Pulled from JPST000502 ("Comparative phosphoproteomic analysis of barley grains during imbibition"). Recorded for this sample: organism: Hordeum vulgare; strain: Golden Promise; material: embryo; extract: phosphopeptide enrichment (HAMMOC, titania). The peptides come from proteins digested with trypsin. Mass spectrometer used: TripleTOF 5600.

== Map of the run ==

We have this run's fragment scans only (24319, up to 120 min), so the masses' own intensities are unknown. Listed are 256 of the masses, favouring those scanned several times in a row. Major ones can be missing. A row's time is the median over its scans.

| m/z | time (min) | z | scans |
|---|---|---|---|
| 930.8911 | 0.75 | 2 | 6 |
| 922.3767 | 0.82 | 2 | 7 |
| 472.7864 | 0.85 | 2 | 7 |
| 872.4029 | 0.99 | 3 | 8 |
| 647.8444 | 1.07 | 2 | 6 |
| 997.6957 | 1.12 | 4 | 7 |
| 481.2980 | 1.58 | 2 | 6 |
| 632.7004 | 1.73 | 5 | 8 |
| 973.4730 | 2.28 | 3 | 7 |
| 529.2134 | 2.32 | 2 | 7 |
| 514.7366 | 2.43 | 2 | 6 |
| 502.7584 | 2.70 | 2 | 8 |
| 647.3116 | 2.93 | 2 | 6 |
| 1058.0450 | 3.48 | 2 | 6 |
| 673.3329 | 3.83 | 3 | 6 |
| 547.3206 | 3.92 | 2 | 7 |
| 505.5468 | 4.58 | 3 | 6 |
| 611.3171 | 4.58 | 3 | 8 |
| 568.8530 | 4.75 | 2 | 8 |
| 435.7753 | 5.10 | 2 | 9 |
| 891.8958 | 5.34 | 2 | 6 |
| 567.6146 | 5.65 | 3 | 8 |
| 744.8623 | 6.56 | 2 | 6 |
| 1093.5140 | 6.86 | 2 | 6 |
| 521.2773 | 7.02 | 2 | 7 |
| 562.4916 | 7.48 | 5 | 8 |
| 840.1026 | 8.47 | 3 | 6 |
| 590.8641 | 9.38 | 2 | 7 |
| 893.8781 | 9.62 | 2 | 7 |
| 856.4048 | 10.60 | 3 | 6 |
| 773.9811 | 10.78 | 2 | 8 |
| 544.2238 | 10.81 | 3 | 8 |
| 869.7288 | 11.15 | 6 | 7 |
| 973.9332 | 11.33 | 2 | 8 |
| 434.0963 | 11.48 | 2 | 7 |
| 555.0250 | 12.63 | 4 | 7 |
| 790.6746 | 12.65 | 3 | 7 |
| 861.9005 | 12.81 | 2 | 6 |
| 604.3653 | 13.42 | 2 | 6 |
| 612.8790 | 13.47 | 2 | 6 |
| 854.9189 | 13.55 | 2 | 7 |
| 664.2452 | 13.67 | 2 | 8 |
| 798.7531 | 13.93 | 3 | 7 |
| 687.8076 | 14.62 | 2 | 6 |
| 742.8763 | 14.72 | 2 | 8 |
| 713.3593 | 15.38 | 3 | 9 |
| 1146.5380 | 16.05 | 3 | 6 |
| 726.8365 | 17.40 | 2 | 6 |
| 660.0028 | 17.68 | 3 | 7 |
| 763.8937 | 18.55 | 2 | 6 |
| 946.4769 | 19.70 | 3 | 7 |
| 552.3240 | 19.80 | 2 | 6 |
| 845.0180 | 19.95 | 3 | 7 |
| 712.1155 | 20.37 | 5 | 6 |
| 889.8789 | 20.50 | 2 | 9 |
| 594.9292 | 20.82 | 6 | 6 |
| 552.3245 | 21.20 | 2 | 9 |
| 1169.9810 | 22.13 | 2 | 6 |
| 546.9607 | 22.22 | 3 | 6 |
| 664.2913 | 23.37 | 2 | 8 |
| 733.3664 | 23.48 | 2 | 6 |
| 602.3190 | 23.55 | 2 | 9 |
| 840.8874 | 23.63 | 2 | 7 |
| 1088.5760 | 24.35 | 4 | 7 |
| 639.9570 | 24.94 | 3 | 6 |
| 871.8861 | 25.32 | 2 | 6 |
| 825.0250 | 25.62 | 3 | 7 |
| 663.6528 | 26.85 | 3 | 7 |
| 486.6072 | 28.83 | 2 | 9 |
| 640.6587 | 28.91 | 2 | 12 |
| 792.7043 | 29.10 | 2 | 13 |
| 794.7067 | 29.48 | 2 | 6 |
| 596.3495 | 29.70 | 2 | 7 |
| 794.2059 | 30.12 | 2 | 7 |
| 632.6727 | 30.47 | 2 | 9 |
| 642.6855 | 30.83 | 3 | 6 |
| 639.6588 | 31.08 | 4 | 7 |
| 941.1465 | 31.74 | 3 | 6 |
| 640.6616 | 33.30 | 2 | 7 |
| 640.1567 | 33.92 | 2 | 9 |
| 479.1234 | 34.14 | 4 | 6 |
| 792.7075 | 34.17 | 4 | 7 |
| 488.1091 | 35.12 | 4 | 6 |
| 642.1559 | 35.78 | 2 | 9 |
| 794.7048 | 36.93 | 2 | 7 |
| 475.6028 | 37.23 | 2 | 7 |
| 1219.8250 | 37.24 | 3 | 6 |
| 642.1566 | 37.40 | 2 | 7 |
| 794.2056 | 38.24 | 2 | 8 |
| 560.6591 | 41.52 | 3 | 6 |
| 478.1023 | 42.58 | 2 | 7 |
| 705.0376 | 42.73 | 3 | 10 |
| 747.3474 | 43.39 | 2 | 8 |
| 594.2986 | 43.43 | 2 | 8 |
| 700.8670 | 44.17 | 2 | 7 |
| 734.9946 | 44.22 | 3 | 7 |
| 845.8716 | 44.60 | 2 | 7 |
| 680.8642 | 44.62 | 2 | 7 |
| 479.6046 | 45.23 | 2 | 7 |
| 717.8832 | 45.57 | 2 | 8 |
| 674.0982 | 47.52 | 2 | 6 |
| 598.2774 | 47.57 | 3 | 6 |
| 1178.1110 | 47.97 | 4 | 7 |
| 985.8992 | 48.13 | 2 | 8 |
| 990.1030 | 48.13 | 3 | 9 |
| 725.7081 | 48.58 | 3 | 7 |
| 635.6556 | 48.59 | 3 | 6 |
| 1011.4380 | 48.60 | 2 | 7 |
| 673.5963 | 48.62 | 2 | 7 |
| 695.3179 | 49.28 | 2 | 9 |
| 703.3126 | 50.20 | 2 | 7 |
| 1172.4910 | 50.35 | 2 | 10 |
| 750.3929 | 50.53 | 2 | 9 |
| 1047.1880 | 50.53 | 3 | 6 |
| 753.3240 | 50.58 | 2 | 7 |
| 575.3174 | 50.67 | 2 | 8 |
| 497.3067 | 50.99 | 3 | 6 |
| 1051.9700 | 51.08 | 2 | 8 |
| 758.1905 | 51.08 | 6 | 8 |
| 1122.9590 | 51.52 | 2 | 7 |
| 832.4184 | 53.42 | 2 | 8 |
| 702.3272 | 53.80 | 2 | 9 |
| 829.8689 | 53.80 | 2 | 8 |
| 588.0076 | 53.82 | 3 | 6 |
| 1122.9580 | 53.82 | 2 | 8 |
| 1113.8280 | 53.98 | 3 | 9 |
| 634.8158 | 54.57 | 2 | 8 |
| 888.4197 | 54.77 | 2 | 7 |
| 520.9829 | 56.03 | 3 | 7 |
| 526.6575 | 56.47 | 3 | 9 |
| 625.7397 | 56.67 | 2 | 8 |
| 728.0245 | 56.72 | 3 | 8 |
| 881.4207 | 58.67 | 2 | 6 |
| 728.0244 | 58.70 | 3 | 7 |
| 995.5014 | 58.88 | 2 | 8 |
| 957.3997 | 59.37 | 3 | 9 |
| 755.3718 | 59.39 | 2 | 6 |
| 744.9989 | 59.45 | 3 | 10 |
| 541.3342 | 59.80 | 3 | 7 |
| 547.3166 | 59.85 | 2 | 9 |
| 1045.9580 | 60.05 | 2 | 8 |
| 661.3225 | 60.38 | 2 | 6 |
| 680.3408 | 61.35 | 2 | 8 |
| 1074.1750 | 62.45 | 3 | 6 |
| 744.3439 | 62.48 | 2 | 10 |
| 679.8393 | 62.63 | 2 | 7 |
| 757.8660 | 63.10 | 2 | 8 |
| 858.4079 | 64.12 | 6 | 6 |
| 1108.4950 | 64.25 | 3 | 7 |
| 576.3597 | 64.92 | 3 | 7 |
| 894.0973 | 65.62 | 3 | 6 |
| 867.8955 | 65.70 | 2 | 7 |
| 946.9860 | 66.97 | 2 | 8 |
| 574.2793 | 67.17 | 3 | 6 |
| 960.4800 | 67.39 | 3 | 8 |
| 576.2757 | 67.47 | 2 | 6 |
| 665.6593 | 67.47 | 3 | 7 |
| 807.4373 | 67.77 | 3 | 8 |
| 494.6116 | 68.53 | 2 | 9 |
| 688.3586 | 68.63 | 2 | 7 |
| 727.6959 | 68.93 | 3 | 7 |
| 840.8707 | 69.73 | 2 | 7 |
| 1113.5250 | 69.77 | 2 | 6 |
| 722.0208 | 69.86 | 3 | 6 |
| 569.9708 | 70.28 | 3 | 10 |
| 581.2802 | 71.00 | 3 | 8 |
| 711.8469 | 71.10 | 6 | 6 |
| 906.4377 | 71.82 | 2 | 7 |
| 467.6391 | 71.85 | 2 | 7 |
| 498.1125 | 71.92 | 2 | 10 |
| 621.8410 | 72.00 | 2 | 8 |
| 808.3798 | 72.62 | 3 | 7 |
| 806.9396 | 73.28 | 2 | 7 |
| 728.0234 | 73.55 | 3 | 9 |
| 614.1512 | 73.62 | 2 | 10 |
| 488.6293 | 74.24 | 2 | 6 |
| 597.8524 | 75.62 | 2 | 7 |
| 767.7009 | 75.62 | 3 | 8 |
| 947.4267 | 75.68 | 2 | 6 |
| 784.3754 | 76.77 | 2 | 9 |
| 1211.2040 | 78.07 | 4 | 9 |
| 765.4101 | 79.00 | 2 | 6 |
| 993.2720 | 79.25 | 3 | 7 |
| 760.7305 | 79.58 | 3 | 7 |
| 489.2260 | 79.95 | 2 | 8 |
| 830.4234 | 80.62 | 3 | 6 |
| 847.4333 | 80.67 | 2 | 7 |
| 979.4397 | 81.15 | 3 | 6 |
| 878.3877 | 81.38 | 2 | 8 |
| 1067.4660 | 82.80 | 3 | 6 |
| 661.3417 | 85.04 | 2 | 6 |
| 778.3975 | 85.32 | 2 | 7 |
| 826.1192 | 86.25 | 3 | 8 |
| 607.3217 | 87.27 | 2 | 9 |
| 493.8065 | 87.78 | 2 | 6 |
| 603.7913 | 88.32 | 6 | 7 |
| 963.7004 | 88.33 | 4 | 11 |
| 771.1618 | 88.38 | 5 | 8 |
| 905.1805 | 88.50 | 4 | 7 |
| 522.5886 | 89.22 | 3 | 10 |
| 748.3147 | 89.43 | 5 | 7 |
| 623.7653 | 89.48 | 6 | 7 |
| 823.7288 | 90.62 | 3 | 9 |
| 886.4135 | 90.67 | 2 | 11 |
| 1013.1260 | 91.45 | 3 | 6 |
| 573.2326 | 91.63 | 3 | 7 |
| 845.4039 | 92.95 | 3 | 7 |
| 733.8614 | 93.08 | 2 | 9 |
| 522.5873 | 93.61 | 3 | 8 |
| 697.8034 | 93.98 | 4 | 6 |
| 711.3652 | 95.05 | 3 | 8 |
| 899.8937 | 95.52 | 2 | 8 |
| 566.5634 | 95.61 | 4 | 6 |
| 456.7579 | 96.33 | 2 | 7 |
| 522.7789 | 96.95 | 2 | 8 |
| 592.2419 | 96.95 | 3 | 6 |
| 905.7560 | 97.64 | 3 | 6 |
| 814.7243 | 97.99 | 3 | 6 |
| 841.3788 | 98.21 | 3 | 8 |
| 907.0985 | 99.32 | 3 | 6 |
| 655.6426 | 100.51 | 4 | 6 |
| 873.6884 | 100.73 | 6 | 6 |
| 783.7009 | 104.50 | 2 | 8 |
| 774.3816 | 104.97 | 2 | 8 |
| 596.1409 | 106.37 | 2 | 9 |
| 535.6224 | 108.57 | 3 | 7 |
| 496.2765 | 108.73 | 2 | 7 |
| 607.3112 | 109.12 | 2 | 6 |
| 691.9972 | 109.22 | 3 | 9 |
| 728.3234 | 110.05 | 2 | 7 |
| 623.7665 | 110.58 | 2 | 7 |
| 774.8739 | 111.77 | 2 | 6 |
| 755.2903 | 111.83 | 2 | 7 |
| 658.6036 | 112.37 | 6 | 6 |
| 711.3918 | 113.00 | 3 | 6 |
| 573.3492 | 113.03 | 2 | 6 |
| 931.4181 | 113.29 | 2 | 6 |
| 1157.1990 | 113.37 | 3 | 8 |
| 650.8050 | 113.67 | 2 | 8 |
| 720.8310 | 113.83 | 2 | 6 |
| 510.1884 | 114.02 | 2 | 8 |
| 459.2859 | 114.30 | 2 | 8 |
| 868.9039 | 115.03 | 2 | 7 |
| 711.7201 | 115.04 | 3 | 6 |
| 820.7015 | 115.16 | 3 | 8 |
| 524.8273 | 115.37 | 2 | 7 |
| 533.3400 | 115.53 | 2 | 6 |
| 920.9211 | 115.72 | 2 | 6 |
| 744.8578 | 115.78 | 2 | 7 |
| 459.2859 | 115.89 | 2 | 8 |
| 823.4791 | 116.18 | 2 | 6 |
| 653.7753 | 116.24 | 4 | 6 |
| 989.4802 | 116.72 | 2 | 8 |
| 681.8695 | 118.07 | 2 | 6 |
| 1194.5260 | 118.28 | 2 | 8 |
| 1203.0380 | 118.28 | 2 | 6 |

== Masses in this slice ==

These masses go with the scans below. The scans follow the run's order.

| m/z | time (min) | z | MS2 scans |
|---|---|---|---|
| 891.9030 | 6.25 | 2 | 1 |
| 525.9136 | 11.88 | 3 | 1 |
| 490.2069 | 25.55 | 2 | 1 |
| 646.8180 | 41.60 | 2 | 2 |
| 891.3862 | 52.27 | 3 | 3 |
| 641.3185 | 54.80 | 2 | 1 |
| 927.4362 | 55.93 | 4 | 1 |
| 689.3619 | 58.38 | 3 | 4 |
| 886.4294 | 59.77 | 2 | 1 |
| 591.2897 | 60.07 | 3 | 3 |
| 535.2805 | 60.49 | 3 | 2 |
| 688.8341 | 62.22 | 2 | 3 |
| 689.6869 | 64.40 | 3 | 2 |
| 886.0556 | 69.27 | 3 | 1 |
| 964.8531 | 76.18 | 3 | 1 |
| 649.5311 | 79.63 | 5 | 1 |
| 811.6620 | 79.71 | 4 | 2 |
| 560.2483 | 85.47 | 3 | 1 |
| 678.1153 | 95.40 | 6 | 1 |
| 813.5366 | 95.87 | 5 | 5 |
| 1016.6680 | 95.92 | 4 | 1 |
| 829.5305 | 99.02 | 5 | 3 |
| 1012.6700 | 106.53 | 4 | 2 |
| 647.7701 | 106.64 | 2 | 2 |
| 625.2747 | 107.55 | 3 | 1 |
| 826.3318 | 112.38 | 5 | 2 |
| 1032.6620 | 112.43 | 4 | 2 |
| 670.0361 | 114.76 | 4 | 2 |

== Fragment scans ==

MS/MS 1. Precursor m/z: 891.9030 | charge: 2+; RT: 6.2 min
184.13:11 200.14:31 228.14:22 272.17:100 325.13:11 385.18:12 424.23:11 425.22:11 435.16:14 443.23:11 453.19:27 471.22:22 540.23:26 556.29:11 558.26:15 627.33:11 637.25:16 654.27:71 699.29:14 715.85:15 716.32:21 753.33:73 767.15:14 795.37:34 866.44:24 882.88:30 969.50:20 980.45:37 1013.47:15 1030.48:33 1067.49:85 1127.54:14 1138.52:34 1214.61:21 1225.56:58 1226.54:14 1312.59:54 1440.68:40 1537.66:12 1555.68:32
Sequence: NIDGASSASNIVNST(ph)PR (probable, 95%)
Identified fragments:
mz,ion
200.14,a2
228.14,b2
272.17,y2
453.19,y3
471.22,b5
540.23,y4
556.29,y5-H3PO4
558.26,b6
654.27,y5
699.29,b8-NH3
716.32,b8
753.33,y6
882.88,prec-H2O++
969.50,y9-H3PO4
980.45,y8
1013.47,b11-NH3
1030.48,b11
1067.49,y9
1138.52,y10
1214.61,y12-H3PO4
1225.56,y11
1226.54,b13-NH3
1312.59,y12
1537.66,y15-H2O
1555.68,y15

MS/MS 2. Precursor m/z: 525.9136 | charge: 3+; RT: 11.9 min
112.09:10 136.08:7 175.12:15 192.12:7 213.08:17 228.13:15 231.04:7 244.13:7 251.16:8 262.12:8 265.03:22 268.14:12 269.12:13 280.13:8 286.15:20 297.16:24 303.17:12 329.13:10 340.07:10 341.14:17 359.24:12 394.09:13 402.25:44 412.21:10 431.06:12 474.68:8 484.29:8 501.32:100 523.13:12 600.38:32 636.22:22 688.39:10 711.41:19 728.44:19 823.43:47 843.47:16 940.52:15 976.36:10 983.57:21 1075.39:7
Sequence: NC(gsh)IPDQVVVQR (possible, 45%) / NC(gsh)LPDQVVVQR (possible, 45%)
Mass alone cannot separate the I and L versions.
Identified fragments for the leading candidate:
mz,ion
112.09,imm(R-NH3)
175.12,y1
213.08,internal PD
228.13,internal QV
251.16,y4++
286.15,y2-NH3
303.17,y2
341.14,internal PDQ
402.25,y3
484.29,y4-NH3
501.32,y4
523.13,b2
600.38,y5
636.22,b3
711.41,y6-NH3
728.44,y6
843.47,y7
940.52,y8
976.36,b6

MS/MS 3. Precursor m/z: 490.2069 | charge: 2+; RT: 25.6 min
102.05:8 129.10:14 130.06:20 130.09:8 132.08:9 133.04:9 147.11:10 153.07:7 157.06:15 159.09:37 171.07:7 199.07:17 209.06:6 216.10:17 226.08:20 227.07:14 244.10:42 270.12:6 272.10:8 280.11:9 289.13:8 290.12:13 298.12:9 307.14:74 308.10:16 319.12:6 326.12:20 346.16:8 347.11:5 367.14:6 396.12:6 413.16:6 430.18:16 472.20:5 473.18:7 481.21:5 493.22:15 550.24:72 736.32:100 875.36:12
Sequence: NEWGWC(cam)K (confident, 98%)
Identified fragments:
mz,ion
129.10,y1-H2O
130.09,y1-NH3
133.04,imm(C(cam))
159.09,imm(W)
216.10,a2
226.08,b2-H2O
227.07,b2-NH3
244.10,b2
289.13,y2-H2O
290.12,y2-NH3
307.14,y2
430.18,b3
493.22,y3
550.24,y4
736.32,y5

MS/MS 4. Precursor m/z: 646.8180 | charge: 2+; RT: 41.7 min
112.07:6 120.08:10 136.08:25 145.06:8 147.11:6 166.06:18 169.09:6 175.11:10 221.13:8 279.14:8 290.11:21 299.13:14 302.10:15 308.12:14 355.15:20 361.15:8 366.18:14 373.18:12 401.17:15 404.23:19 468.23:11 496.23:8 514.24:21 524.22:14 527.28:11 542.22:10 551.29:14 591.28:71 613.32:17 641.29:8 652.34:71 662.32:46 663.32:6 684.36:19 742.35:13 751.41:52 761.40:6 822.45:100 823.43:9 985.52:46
Sequence: GSYYAVTFSAAR (confident, 99%)
Identified fragments:
mz,ion
120.08,imm(F)
136.08,imm(Y)
290.11,b3-H2O
308.12,b3
404.23,y4
524.22,b5-H2O
542.22,b5
551.29,y5
641.29,b6
652.34,y6
742.35,b7
751.41,y7
822.45,y8
985.52,y9

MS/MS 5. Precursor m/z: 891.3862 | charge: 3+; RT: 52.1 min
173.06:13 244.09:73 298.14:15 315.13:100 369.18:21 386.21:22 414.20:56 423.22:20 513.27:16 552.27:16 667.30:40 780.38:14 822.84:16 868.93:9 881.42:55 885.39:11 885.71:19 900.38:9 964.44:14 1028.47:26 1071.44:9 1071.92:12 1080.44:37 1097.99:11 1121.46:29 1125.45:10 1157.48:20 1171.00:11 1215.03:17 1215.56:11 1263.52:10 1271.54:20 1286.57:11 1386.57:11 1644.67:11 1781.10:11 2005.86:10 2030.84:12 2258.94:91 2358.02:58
Sequence: DGAAVVEEEKEEDNEM(ox)TLDEFEK (confident, 99%)
Identified fragments:
mz,ion
244.09,b3
315.13,b4
386.21,a5
414.20,b5
423.22,y3
513.27,b6
552.27,y4
667.30,y5
780.38,y6
822.84,b15++
881.42,y7
885.39,prec-H2O+++
885.71,prec-NH3+++
900.38,b9
1028.47,b10
1071.44,y17-H2O++
1071.92,y17-NH3++
1080.44,y17++
1121.46,y18-NH3++
1125.45,b20++
1157.48,y9
1171.00,y19-NH3++
1215.03,y20++
1263.52,b22++
1271.54,y10
1286.57,b12
1386.57,y11
1644.67,b15
2005.86,b18
2030.84,y16
2258.94,y18
2358.02,y19

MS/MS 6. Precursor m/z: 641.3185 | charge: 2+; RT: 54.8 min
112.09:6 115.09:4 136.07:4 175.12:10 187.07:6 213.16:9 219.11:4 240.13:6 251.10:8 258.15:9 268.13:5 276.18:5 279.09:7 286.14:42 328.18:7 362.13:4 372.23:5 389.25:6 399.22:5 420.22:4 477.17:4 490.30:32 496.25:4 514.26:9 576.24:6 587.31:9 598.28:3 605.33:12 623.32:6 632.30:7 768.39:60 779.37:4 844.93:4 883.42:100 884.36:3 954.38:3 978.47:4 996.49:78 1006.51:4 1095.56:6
Sequence: ADVLDYDTLTR (confident, 99%)
Identified fragments:
mz,ion
136.07,imm(Y)
175.12,y1
187.07,b2
268.13,b3-H2O
286.14,b3
328.18,internal DVL
389.25,y3
490.30,y4
605.33,y5
768.39,y6
883.42,y7
996.49,y8
1095.56,y9

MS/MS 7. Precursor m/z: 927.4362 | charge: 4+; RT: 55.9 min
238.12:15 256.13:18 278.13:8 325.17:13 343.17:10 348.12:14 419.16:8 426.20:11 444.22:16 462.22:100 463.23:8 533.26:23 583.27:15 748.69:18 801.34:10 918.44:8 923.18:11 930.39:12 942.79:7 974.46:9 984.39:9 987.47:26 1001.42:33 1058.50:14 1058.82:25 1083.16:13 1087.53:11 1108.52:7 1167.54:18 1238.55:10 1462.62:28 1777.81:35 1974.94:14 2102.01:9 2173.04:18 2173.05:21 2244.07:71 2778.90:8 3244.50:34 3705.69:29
Sequence: KLSGDDVGELHYHYYPVQAAPVEQEM(ox)AEAPSAST selected as M+1 (possible, 55%)
Identified fragments:
mz,ion
238.12,internal APS-H2O
256.13,internal APS
348.12,internal EM(ox)A
419.16,internal M(ox)AEA
444.22,y5-H2O
462.22,y5
533.26,y6
748.69,b20+++
942.79,b25+++
987.47,b17++
1058.50,b28+++
1462.62,y14
1777.81,b15
2102.01,b18
2173.04,b19
2244.07,b20
3244.50,b29
3705.69,prec

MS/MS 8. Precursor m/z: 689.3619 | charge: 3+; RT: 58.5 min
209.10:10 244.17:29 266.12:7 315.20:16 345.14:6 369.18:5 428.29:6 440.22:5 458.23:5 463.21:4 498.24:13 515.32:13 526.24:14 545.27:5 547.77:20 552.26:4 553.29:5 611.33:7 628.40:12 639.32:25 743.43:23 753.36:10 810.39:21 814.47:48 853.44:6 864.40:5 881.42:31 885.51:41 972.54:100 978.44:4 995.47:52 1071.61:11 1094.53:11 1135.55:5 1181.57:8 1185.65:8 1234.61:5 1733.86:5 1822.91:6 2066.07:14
Sequence: AHGPYINGANVSAADLSLAPK (confident, 99%)
Identified fragments:
mz,ion
209.10,b2
244.17,y2
266.12,b3
315.20,y3
345.14,internal SAAD
428.29,y4
498.24,b10++
515.32,y5
526.24,b5
547.77,b11++
611.33,a6
628.40,y6
639.32,b6
743.43,y7
753.36,b7
810.39,b8
814.47,y8
864.40,b9-NH3
881.42,b9
885.51,y9
972.54,y10
978.44,b10-NH3
995.47,b10
1071.61,y11
1094.53,b11
1181.57,b12
1185.65,y12
1234.61,b13-H2O
1733.86,b18-H2O
1822.91,b19
2066.07,prec

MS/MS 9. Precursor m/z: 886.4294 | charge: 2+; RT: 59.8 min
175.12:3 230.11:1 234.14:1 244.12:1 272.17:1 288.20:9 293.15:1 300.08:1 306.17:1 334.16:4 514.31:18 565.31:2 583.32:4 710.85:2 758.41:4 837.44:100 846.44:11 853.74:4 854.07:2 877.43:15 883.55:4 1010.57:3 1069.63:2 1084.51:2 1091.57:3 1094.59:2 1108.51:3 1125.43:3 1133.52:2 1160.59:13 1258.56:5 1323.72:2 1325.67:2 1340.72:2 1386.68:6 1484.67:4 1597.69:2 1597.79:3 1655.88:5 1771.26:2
Sequence: WFTQTASLRS(ph)PEIR (probable, 90%)
Identified fragments:
mz,ion
175.12,y1
288.20,y2
306.17,a2
334.16,b2
514.31,y4
583.32,y5-H3PO4
710.85,y12-H2O++
837.44,prec-H3PO4++
877.43,prec-H2O++
1010.57,y9-H3PO4
1091.57,b9
1160.59,b10-H3PO4
1258.56,b10
1340.72,y12-H3PO4
1386.68,b12-H3PO4
1484.67,b12

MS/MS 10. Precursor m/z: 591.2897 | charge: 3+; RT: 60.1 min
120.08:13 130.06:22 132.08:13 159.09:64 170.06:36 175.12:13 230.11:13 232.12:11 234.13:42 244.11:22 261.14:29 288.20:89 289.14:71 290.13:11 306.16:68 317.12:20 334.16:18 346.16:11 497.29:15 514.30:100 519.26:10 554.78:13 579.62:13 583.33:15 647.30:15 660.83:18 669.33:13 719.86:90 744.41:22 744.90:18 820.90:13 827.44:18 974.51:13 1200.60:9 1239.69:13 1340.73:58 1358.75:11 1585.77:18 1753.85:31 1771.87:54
The same neutral mass as scan 9, in a different charge state and at about the same time. The peaks in common include that scan's b2, y1, y2 and y4.
Sequence: WFTQTASLRS(ph)PEIR (probable, 85%) / WFTQTAS(ph)LRSPEIR (unlikely, 15%)
These differ only in where the modification sits.
Identified fragments for the leading candidate:
mz,ion
120.08,imm(F)
159.09,imm(W)
175.12,y1
288.20,y2
306.16,a2
334.16,b2
514.30,y4
519.26,y8++
554.78,y9++
660.83,y11-NH3++
669.33,y11++
719.86,y12++
744.41,y13-H3PO4++
1239.69,y11-H3PO4
1340.73,y12-H3PO4
1585.77,y13
1771.87,prec

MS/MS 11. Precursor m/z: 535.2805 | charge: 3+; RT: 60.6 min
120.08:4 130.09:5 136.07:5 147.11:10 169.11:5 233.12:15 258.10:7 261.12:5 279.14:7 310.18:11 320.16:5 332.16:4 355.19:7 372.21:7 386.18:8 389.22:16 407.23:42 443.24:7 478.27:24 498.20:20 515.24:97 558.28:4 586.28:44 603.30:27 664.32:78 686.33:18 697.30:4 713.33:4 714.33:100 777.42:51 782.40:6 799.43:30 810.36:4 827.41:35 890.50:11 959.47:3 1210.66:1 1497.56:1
Sequence: RGWDAQILGEAPYK (confident, 99%)
Identified fragments:
mz,ion
147.11,y1
310.18,y2
372.21,a3
389.22,y3-H2O
407.23,y3
478.27,y4
498.20,b4-NH3
515.24,b4
558.28,a5
586.28,b5
664.32,y6
697.30,b6-NH3
714.33,b6
777.42,y7
799.43,a7
827.41,b7
890.50,y8

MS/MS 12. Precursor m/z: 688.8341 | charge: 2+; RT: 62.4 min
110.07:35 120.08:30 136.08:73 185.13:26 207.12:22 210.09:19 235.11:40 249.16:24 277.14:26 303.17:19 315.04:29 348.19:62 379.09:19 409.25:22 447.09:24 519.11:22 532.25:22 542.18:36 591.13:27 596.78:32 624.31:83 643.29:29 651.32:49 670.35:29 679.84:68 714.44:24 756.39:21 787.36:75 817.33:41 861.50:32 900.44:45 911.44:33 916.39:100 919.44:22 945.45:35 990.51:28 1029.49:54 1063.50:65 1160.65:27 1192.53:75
Sequence: LAYIVC(gsh)YVK (probable, 90%)
Identified fragments:
mz,ion
136.08,imm(Y)
185.13,b2
348.19,b3
409.25,y3
596.78,y7++
679.84,prec-H2O++
817.33,y4
916.39,y5
1029.49,y6
1192.53,y7

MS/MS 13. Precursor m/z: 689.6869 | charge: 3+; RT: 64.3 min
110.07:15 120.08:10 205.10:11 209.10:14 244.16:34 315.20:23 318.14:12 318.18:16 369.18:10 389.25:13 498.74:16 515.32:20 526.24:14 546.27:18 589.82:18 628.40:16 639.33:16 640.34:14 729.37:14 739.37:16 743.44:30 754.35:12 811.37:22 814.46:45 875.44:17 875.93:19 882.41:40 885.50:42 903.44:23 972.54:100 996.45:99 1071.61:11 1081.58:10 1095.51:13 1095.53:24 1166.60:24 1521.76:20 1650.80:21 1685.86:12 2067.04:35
Against scan 8, this peptide measures about 0.97 Da heavier. Shared peaks include that scan's y3, y5, y6, y7, y8, y9, y10 and y11. Shifted by that mass, divided by the ion's charge: scan 8's b7 to 754.35, b8 to 811.37, b9 to 882.41, b10 to 996.45, b10++ to 498.74.
Sequence: AHGPYIN(deam)GANVSAADLSLAPK (confident, 99%)
Identified fragments:
mz,ion
110.07,imm(H)
209.10,b2
244.16,y2
315.20,y3
498.74,b10++
515.32,y5
526.24,b5
628.40,y6
639.33,b6
743.44,y7
754.35,b7
811.37,b8
814.46,y8
882.41,b9
885.50,y9
903.44,b19-H2O++
972.54,y10
996.45,b10
1071.61,y11
1095.53,b11
2067.04,prec

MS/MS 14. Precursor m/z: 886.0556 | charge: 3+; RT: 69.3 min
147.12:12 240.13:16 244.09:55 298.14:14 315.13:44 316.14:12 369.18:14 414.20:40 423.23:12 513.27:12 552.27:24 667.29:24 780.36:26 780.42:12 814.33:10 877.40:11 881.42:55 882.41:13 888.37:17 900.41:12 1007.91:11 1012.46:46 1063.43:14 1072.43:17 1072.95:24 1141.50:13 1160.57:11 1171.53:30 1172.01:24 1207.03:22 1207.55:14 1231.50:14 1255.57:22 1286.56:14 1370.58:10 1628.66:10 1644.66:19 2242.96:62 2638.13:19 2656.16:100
Relative to scan 5, this peptide measures about 15.99 Da lighter. Shared peaks include scan 5's b5, b6, b12, b15, y4, y5, y6 and y7. Shifted by that mass, divided by the ion's charge: that scan's y9 to 1141.50, y10 to 1255.57, y11 to 1370.58, y17++ to 1072.43, y18 to 2242.96.
Sequence: DGAAVVEEEKEEDNEMTLDEFEK (confident, 99%)
Identified fragments:
mz,ion
147.12,y1
244.09,b3
315.13,b4
414.20,b5
513.27,b6
552.27,y4
667.29,y5
780.36,y6
814.33,b15-NH3++
881.42,y7
888.37,b16++
900.41,b9
1007.91,y16++
1012.46,y8
1063.43,y17-H2O++
1072.43,y17++
1141.50,y9
1171.53,y19++
1207.03,y20++
1255.57,y10
1286.56,b12
1370.58,y11
1628.66,y13
1644.66,b15
2242.96,y18

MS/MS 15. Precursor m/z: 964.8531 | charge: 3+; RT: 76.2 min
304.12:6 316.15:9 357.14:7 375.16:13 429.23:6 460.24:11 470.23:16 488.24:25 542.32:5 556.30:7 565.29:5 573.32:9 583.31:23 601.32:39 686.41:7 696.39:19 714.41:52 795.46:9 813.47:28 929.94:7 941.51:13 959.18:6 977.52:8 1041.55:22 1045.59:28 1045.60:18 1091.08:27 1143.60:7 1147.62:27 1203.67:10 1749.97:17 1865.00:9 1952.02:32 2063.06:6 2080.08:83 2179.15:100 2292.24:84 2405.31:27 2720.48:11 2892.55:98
Sequence: ATSDLLLVQSDLYTLVDGYVIRNPAR (probable, 90%)
Identified fragments:
mz,ion
316.15,internal SDL
357.14,b4-H2O
375.16,b4
429.23,internal SDLL
460.24,a5
470.23,b5-H2O
488.24,b5
573.32,a6
583.31,b6-H2O
601.32,b6
686.41,a7
696.39,b7-H2O
714.41,b7
795.46,b8-H2O
813.47,b8
941.51,b9
959.18,prec-NH3+++
1045.59,y9
1143.60,b11
1749.97,y15
1865.00,y16
1952.02,y17
2063.06,y18-NH3
2080.08,y18
2179.15,y19
2292.24,y20
2405.31,y21
2720.48,y24
2892.55,prec

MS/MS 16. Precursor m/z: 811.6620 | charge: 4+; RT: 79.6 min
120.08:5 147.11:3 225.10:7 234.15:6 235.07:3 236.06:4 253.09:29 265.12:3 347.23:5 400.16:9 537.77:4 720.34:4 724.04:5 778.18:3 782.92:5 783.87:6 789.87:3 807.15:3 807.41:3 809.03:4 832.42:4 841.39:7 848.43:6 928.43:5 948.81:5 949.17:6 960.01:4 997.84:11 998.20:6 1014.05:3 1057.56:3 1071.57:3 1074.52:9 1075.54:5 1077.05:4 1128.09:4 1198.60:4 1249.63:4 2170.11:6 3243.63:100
Sequence: DHFYQFQWRPRPPSLLTPEKEEDISK (probable, 90%)
Identified fragments:
mz,ion
120.08,imm(F)
147.11,y1
225.10,a2
234.15,y2
253.09,b2
347.23,y3
400.16,b3
537.77,y9++
720.34,y6
724.04,b17+++
807.15,prec-H2O++++
807.41,prec-NH3++++
848.43,y7
948.81,y23+++
960.01,y17-NH3++
997.84,y24+++
1074.52,y9
1077.05,b17-NH3++
1198.60,b19++
2170.11,b17
3243.63,prec

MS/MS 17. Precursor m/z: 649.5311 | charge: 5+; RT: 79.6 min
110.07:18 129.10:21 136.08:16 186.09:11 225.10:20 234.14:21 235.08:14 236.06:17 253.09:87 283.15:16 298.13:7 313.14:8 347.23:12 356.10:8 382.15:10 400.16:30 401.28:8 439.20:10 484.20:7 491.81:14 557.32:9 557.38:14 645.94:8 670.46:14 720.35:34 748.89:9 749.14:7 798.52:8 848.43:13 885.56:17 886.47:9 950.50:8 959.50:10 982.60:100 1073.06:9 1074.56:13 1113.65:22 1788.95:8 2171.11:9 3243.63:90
Same neutral mass as scan 16, at another charge and at about the same time. Shared peaks include scan 16's b2, b3, y2, y3, y6 and y7.
Sequence: DHFYQFQWRPRPPSLLTPEKEEDISK (possible, 60%)
Identified fragments:
mz,ion
110.07,imm(H)
129.10,y1-H2O
225.10,a2
234.14,y2
235.08,b2-H2O
253.09,b2
347.23,y3
382.15,b3-H2O
400.16,b3
439.20,internal FYQ
720.35,y6
848.43,y7
959.50,y17-H2O++

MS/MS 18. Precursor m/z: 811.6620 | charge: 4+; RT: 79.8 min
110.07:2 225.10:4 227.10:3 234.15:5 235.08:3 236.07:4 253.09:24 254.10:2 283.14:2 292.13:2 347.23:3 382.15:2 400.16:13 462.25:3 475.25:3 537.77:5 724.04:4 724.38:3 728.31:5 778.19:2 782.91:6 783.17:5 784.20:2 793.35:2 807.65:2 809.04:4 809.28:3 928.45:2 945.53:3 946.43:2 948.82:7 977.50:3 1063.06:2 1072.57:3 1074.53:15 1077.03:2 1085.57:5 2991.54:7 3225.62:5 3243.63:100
The same precursor as scan 16 and at about the same time. Recurring here: that scan's b2, b3, b17+++, y2, y3, y9, y9++ and y23+++.
Sequence: DHFYQFQWRPRPPSLLTPEKEEDISK (possible, 60%)
Identified fragments:
mz,ion
110.07,imm(H)
225.10,a2
234.15,y2
235.08,b2-H2O
253.09,b2
347.23,y3
382.15,b3-H2O
400.16,b3
462.25,y4
537.77,y9++
724.04,b17+++
782.91,y25++++
948.82,y23+++
1074.53,y9
1077.03,b17-NH3++
1085.57,b17++
2991.54,y24
3243.63,prec

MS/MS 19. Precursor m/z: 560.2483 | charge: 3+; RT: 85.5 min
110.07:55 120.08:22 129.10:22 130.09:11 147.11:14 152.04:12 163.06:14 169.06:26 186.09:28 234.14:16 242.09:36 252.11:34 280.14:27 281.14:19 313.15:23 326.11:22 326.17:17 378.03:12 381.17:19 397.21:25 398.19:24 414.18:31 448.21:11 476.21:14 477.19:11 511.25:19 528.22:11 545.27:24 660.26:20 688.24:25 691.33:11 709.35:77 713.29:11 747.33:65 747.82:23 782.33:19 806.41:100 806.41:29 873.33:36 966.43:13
Sequence: GQFEHNC(cam)PPTNYSK (confident, 99%)
Identified fragments:
mz,ion
110.07,imm(H)
120.08,imm(F)
129.10,y1-H2O
130.09,y1-NH3
147.11,y1
169.06,b2-NH3
186.09,b2
234.14,y2
252.11,internal HN
313.15,internal PTN
397.21,y3
414.18,internal FEH
476.21,internal PTNY
477.19,b8-NH3++
511.25,y4
528.22,internal FEHN
709.35,y6
713.29,b6
747.33,y12++
806.41,y7
873.33,b7
966.43,y8

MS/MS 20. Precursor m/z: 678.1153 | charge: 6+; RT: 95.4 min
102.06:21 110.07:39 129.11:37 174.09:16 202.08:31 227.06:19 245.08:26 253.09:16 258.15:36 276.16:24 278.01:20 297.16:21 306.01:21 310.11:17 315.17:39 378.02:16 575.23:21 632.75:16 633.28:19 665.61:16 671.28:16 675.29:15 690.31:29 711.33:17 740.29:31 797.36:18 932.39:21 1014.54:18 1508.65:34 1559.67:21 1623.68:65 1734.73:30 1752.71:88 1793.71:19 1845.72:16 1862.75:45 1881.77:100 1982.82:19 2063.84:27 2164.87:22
Sequence: NSIAGHGHDHDHGQDTGGSNSTEEDEDDAAM(ox)REAEVEK (probable, 90%)
Identified fragments:
mz,ion
110.07,imm(H)
174.09,a2
202.08,b2
227.06,internal ED-H2O
245.08,internal ED
253.09,internal HD
258.15,y2-H2O
276.16,y2
297.16,b3-H2O
315.17,b3
665.61,b20+++
675.29,prec-NH3^6
690.31,y12++
932.39,b19-NH3++
1508.65,y13
1559.67,y14-CH4SO
1623.68,y14
1734.73,y15-H2O
1752.71,y15
1793.71,b18
1862.75,b19-H2O
1881.77,y16
1982.82,y17
2063.84,b21-H2O
2164.87,b22-H2O

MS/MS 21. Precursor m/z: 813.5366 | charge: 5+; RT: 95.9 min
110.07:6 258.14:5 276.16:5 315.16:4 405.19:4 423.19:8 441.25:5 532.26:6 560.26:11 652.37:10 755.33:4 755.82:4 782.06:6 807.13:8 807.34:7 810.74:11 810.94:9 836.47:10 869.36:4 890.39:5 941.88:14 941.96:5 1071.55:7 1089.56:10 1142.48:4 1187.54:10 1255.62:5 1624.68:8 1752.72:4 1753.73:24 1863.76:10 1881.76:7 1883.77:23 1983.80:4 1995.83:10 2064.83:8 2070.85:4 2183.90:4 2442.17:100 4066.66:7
The same neutral mass as scan 20, at another charge. The peaks in common include scan 20's b3, y2, y15 and y16.
Sequence: NSIAGHGHDHDHGQDTGGSNSTEEDEDDAAM(ox)REAEVEK (possible, 60%)
Identified fragments:
mz,ion
110.07,imm(H)
258.14,y2-H2O
276.16,y2
315.16,b3
1752.72,y15
1863.76,b19-NH3
1881.76,y16
2064.83,b21-NH3
2183.90,y19

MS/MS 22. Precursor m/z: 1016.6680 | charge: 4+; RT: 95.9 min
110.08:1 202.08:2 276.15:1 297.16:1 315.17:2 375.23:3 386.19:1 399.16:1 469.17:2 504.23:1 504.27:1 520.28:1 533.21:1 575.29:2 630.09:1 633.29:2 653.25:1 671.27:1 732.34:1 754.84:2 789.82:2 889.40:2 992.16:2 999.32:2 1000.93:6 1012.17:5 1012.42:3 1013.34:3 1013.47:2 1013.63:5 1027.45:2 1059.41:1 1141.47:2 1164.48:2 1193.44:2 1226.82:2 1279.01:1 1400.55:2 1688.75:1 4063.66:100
Sequence: NSIAGHGHDHDHGQDTGGSNSTEEDEDDAAM(ox)REAEVEK (probable, 90%)
Identified fragments:
mz,ion
202.08,b2
297.16,b3-H2O
315.17,b3
375.23,y3
504.27,y4
575.29,y10++
754.84,y13++
789.82,b15++
889.40,b9
1012.17,prec-H2O++++
1012.42,prec-NH3++++
1141.47,b11
1164.48,y21++
1226.82,y34+++
1400.55,b27++
4063.66,prec

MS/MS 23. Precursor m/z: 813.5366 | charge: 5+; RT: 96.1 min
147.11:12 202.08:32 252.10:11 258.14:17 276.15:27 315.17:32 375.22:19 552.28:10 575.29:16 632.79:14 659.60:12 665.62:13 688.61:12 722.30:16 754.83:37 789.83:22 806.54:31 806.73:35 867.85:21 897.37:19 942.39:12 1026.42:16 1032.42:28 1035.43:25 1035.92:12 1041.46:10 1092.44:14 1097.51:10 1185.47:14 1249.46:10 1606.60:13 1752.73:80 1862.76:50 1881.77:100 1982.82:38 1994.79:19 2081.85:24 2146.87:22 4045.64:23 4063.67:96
The same neutral mass as scan 20, in a different charge state. The peaks in common include that scan's b2, b3, b20+++, y2, y15, y16 and y17.
Sequence: NSIAGHGHDHDHGQDTGGSNSTEEDEDDAAM(ox)REAEVEK (probable, 90%)
Identified fragments:
mz,ion
147.11,y1
202.08,b2
258.14,y2-H2O
276.15,y2
315.17,b3
375.22,y3
575.29,y10++
632.79,y11++
665.62,b20+++
754.83,y13++
789.83,b15++
867.85,y15-H2O++
897.37,b18++
1026.42,y18-H2O++
1032.42,b21-H2O++
1035.43,y18++
1092.44,y19++
1752.73,y15
1862.76,b19-H2O
1881.77,y16
1982.82,y17
1994.79,b20
2081.85,b21
4063.67,prec

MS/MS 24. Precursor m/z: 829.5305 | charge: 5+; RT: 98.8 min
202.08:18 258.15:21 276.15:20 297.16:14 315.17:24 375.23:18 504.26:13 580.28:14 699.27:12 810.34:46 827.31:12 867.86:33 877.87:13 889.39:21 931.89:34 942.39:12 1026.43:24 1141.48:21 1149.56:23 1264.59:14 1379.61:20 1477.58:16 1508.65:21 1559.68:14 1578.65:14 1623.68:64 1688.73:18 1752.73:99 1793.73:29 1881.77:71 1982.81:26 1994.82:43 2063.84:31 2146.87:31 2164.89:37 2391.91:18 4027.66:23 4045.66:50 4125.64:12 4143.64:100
Against scan 20, this peptide measures about 79.97 Da heavier. The peaks in common include scan 20's b3, b18, y2, y13, y14, y15, y16 and y17.
Sequence: NSIAGHGHDHDHGQDTGGSNS(ph)TEEDEDDAAM(ox)REAEVEK (possible, 60%) / NSIAGHGHDHDHGQDTGGSNST(ph)EEDEDDAAM(ox)REAEVEK (unlikely, 20%) / NSIAGHGHDHDHGQDTGGS(ph)NSTEEDEDDAAM(ox)REAEVEK (unlikely, 15%)
These differ only in where the modification sits.
Identified fragments for the leading candidate:
mz,ion
202.08,b2
258.15,y2-H2O
276.15,y2
297.16,b3-H2O
315.17,b3
375.23,y3
504.26,y4
580.28,b6
867.86,y15-H2O++
889.39,b9
931.89,b19-H2O++
1026.43,y18-H3PO4++
1141.48,b11
1149.56,y10
1264.59,y11
1379.61,y12
1508.65,y13
1559.68,y14-CH4SO
1578.65,b15
1623.68,y14
1688.73,y15-CH4SO
1752.73,y15
1793.73,b18
1881.77,y16
1982.81,y17
1994.82,b20
2063.84,b21-H3PO4
2164.89,b22-H3PO4
2391.91,b23
4143.64,prec

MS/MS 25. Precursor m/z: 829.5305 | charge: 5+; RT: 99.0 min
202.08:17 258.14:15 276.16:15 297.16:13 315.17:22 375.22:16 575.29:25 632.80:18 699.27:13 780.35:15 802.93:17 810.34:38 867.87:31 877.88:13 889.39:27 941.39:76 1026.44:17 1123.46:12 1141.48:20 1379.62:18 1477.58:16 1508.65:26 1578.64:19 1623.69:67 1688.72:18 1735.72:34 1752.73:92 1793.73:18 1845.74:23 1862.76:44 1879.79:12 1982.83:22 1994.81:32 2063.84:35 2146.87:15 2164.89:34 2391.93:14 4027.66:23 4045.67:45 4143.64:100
Sequence: NSIAGHGHDHDHGQDTGGS(ph)NSTEEDEDDAAM(ox)REAEVEK (possible, 40%) / NSIAGHGHDHDHGQDTGGSNS(ph)TEEDEDDAAM(ox)REAEVEK (unlikely, 30%) / NSIAGHGHDHDHGQDT(ph)GGSNSTEEDEDDAAM(ox)REAEVEK (unlikely, 15%) / NSIAGHGHDHDHGQDTGGSNST(ph)EEDEDDAAM(ox)REAEVEK (unlikely, 5%)
These differ only in where the modification sits.
Identified fragments for the leading candidate:
mz,ion
202.08,b2
258.14,y2-H2O
276.16,y2
297.16,b3-H2O
315.17,b3
375.22,y3
575.29,y10++
632.80,y11++
867.87,y15-H2O++
889.39,b9
941.39,y16++
1026.44,b10
1123.46,b11-H2O
1141.48,b11
1379.62,y12
1508.65,y13
1578.64,b15
1623.69,y14
1735.72,y15-NH3
1752.73,y15
1793.73,b18
1862.76,b19-H3PO4
1982.83,y17
2063.84,b21-H3PO4
2164.89,b22-H3PO4
2391.93,b23
4143.64,prec

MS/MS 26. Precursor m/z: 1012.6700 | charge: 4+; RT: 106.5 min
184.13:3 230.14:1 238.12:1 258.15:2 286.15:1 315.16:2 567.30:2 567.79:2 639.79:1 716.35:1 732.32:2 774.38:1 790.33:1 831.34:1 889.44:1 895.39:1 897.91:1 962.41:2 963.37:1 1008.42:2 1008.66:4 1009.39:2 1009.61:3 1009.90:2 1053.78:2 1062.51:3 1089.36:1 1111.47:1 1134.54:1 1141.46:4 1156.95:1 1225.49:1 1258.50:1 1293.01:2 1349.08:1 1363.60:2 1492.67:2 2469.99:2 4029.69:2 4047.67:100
Sequence: NSIAGHGHDHDHGQDTGGSNSTEEDEDDAAMREAEVEK (possible, 60%)
Identified fragments:
mz,ion
258.15,y2-H2O
732.32,b14++
774.38,b8
790.33,y22+++
831.34,b16-H2O++
1008.42,prec-NH3++++
1053.78,y29+++
1062.51,y9
1141.46,b11
1293.01,y24++
1363.60,y12
1492.67,y13
2469.99,y23
4047.67,prec

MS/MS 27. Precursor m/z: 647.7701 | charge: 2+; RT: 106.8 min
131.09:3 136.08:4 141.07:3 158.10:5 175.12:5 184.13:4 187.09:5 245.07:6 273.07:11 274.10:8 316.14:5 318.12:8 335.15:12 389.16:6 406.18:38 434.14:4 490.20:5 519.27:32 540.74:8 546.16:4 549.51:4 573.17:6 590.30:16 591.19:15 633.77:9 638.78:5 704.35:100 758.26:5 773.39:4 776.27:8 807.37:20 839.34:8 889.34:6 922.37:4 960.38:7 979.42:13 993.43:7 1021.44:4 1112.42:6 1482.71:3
Sequence: GNC(gsh)PVLAC(cam)R (likely, 80%)
Identified fragments:
mz,ion
175.12,y1
318.12,y2-NH3
335.15,y2
389.16,y3-NH3
406.18,y3
519.27,y4
758.26,b5-H2O
776.27,b5
960.38,b7

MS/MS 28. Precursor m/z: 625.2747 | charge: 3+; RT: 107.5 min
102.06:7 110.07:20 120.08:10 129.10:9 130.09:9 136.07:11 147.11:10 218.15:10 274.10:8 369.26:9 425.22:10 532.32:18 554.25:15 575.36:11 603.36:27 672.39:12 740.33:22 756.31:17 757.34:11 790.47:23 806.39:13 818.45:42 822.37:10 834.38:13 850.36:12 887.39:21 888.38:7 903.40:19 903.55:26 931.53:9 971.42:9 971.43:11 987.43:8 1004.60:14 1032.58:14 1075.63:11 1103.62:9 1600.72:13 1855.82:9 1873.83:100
Sequence: SGESGRPYH(ox)FGEESYR (likely, 70%)
Identified fragments:
mz,ion
102.06,imm(E)
110.07,imm(H)
120.08,imm(F)
136.07,imm(Y)
274.10,b3
425.22,y3
554.25,y4
740.33,y6
806.39,a8
834.38,b8
850.36,b15++
887.39,y7
987.43,b9
1600.72,y13
1873.83,prec

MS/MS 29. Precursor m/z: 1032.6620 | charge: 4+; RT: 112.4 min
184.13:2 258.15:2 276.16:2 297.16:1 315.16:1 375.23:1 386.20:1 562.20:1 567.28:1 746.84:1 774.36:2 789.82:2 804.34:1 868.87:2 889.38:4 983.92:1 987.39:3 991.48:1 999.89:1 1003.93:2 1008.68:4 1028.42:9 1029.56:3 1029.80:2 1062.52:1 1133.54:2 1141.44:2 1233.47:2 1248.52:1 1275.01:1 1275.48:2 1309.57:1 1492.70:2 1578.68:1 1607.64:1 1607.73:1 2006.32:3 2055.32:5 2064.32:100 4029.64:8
Sequence: NSIAGHGHDHDHGQDTGGSNS(ph)TEEDEDDAAMREAEVEK (unlikely, 35%) / NSIAGHGHDHDHGQDTGGS(ph)NSTEEDEDDAAMREAEVEK (unlikely, 35%) / NSIAGHGHDHDHGQDT(ph)GGSNSTEEDEDDAAMREAEVEK (unlikely, 15%) / NSIAGHGHDHDHGQDTGGSNST(ph)EEDEDDAAMREAEVEK (unlikely, 5%)
These differ only in where the modification sits.
Identified fragments for the leading candidate:
mz,ion
258.15,y2-H2O
276.16,y2
297.16,b3-H2O
315.16,b3
375.23,y3
386.20,b4
567.28,y10++
746.84,y13++
774.36,b8
789.82,b15++
804.34,y14++
868.87,b17++
889.38,b9
983.92,y17++
991.48,y8
1028.42,prec-NH3++++
1062.52,y9
1133.54,y10
1275.48,y23++

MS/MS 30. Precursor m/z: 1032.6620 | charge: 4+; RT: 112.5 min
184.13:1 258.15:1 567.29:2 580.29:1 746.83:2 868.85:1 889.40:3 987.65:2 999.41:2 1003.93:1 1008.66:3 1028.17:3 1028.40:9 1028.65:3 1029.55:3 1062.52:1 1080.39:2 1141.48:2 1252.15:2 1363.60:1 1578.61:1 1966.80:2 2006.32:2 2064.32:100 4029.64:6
Sequence: NSIAGHGHDHDHGQDTGGSNS(ph)TEEDEDDAAMREAEVEK (unlikely, 25%) / NSIAGHGHDHDHGQDTGGS(ph)NSTEEDEDDAAMREAEVEK (unlikely, 25%) / NSIAGHGHDHDHGQDTGGSNST(ph)EEDEDDAAMREAEVEK (unlikely, 5%) / NSIAGHGHDHDHGQDT(ph)GGSNSTEEDEDDAAMREAEVEK (unlikely, 5%)
These differ only in where the modification sits.
Identified fragments for the leading candidate:
mz,ion
258.15,y2-H2O
567.29,y10++
580.29,b6
746.83,y13++
868.85,b17++
889.40,b9
1028.17,prec-H2O++++
1028.40,prec-NH3++++
1028.65,prec-NH3++++ isotope
1062.52,y9
1141.48,b11
1363.60,y12
1966.80,y17
2064.32,prec++

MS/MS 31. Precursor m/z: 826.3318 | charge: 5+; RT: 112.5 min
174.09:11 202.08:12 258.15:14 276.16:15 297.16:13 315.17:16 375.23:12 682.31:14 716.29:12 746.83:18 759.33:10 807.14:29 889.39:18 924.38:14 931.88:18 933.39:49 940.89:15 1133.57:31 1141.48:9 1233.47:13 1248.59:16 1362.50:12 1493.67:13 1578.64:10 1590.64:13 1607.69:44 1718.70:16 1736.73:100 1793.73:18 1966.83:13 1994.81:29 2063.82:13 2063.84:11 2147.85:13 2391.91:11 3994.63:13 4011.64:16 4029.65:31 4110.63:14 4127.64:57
Sequence: NSIAGHGHDHDHGQDTGGSNS(ph)TEEDEDDAAMREAEVEK (possible, 40%) / NSIAGHGHDHDHGQDTGGS(ph)NSTEEDEDDAAMREAEVEK (unlikely, 35%) / NSIAGHGHDHDHGQDTGGSNST(ph)EEDEDDAAMREAEVEK (unlikely, 10%) / NSIAGHGHDHDHGQDT(ph)GGSNSTEEDEDDAAMREAEVEK (unlikely, 10%)
These differ only in where the modification sits.
Identified fragments for the leading candidate:
mz,ion
174.09,a2
202.08,b2
258.15,y2-H2O
276.16,y2
297.16,b3-H2O
315.17,b3
375.23,y3
682.31,y12++
746.83,y13++
889.39,b9
924.38,y16-H2O++
931.88,b19-H2O++
933.39,y16++
940.89,b19++
1133.57,y10
1141.48,b11
1248.59,y11
1578.64,b15
1590.64,y14-NH3
1607.69,y14
1718.70,b17-H2O
1736.73,b17
1793.73,b18
1966.83,y17
1994.81,b20
2063.84,b21-H3PO4
2391.91,b23
4127.64,prec

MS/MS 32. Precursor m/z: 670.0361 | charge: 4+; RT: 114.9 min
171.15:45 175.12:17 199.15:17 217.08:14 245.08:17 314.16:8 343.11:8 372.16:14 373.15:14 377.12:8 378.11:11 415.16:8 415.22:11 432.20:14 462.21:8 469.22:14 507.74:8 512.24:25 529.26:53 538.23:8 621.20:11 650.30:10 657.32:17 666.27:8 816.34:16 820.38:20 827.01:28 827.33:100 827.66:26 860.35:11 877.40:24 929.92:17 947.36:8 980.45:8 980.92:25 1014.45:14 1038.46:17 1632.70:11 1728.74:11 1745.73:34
Sequence: VVDEC(cam)DTLNGC(cam)DREHGYQPPC(cam)R (confident, 99%)
Identified fragments:
mz,ion
171.15,a2
175.12,y1
199.15,b2
217.08,internal DT
245.08,internal DE
377.12,internal C(cam)DT
432.20,y3
507.74,y8++
512.24,y4-NH3
529.26,y4
650.30,y10++
657.32,y5
816.34,y13++
820.38,y6
827.01,y20+++
877.40,y7
929.92,y15++
1014.45,y8
1745.73,y14

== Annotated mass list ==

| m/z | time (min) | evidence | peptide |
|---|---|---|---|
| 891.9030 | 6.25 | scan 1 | NIDGASSASNIVNST(ph)PR |
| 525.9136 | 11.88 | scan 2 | NC(gsh)IPDQVVVQR (I or L uncertain) |
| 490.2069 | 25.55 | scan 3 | NEWGWC(cam)K |
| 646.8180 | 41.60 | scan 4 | GSYYAVTFSAAR |
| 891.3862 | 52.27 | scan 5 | DGAAVVEEEKEEDNEM(ox)TLDEFEK |
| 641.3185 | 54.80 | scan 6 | ADVLDYDTLTR |
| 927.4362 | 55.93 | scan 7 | KLSGDDVGELHYHYYPVQAAPVEQEM(ox)AEAPSAST selected as M+1 (uncertain) |
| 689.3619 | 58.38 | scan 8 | AHGPYINGANVSAADLSLAPK |
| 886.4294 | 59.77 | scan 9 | WFTQTASLRS(ph)PEIR |
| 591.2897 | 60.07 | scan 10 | WFTQTASLRS(ph)PEIR (site uncertain) |
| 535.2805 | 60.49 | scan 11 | RGWDAQILGEAPYK |
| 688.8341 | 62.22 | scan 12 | LAYIVC(gsh)YVK |
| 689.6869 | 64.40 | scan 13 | AHGPYIN(deam)GANVSAADLSLAPK |
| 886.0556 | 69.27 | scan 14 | DGAAVVEEEKEEDNEMTLDEFEK |
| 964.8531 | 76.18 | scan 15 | ATSDLLLVQSDLYTLVDGYVIRNPAR |
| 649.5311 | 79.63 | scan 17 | DHFYQFQWRPRPPSLLTPEKEEDISK (uncertain) |
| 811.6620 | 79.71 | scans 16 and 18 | DHFYQFQWRPRPPSLLTPEKEEDISK |
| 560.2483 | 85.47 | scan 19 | GQFEHNC(cam)PPTNYSK |
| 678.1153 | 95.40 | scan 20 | NSIAGHGHDHDHGQDTGGSNSTEEDEDDAAM(ox)REAEVEK |
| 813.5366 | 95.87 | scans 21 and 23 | NSIAGHGHDHDHGQDTGGSNSTEEDEDDAAM(ox)REAEVEK |
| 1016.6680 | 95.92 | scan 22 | NSIAGHGHDHDHGQDTGGSNSTEEDEDDAAM(ox)REAEVEK |
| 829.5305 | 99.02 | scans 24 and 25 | NSIAGHGHDHDHGQDTGGSNS(ph)TEEDEDDAAM(ox)REAEVEK (site uncertain) |
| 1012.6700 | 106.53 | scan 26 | NSIAGHGHDHDHGQDTGGSNSTEEDEDDAAMREAEVEK (uncertain) |
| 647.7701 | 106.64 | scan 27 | GNC(gsh)PVLAC(cam)R (uncertain) |
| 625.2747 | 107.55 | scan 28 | SGESGRPYH(ox)FGEESYR (uncertain) |
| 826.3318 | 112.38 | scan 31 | NSIAGHGHDHDHGQDTGGSNS(ph)TEEDEDDAAMREAEVEK (site uncertain) |
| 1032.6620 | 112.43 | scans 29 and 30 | NSIAGHGHDHDHGQDTGGSNS(ph)TEEDEDDAAMREAEVEK (site uncertain) |
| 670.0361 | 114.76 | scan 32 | VVDEC(cam)DTLNGC(cam)DREHGYQPPC(cam)R |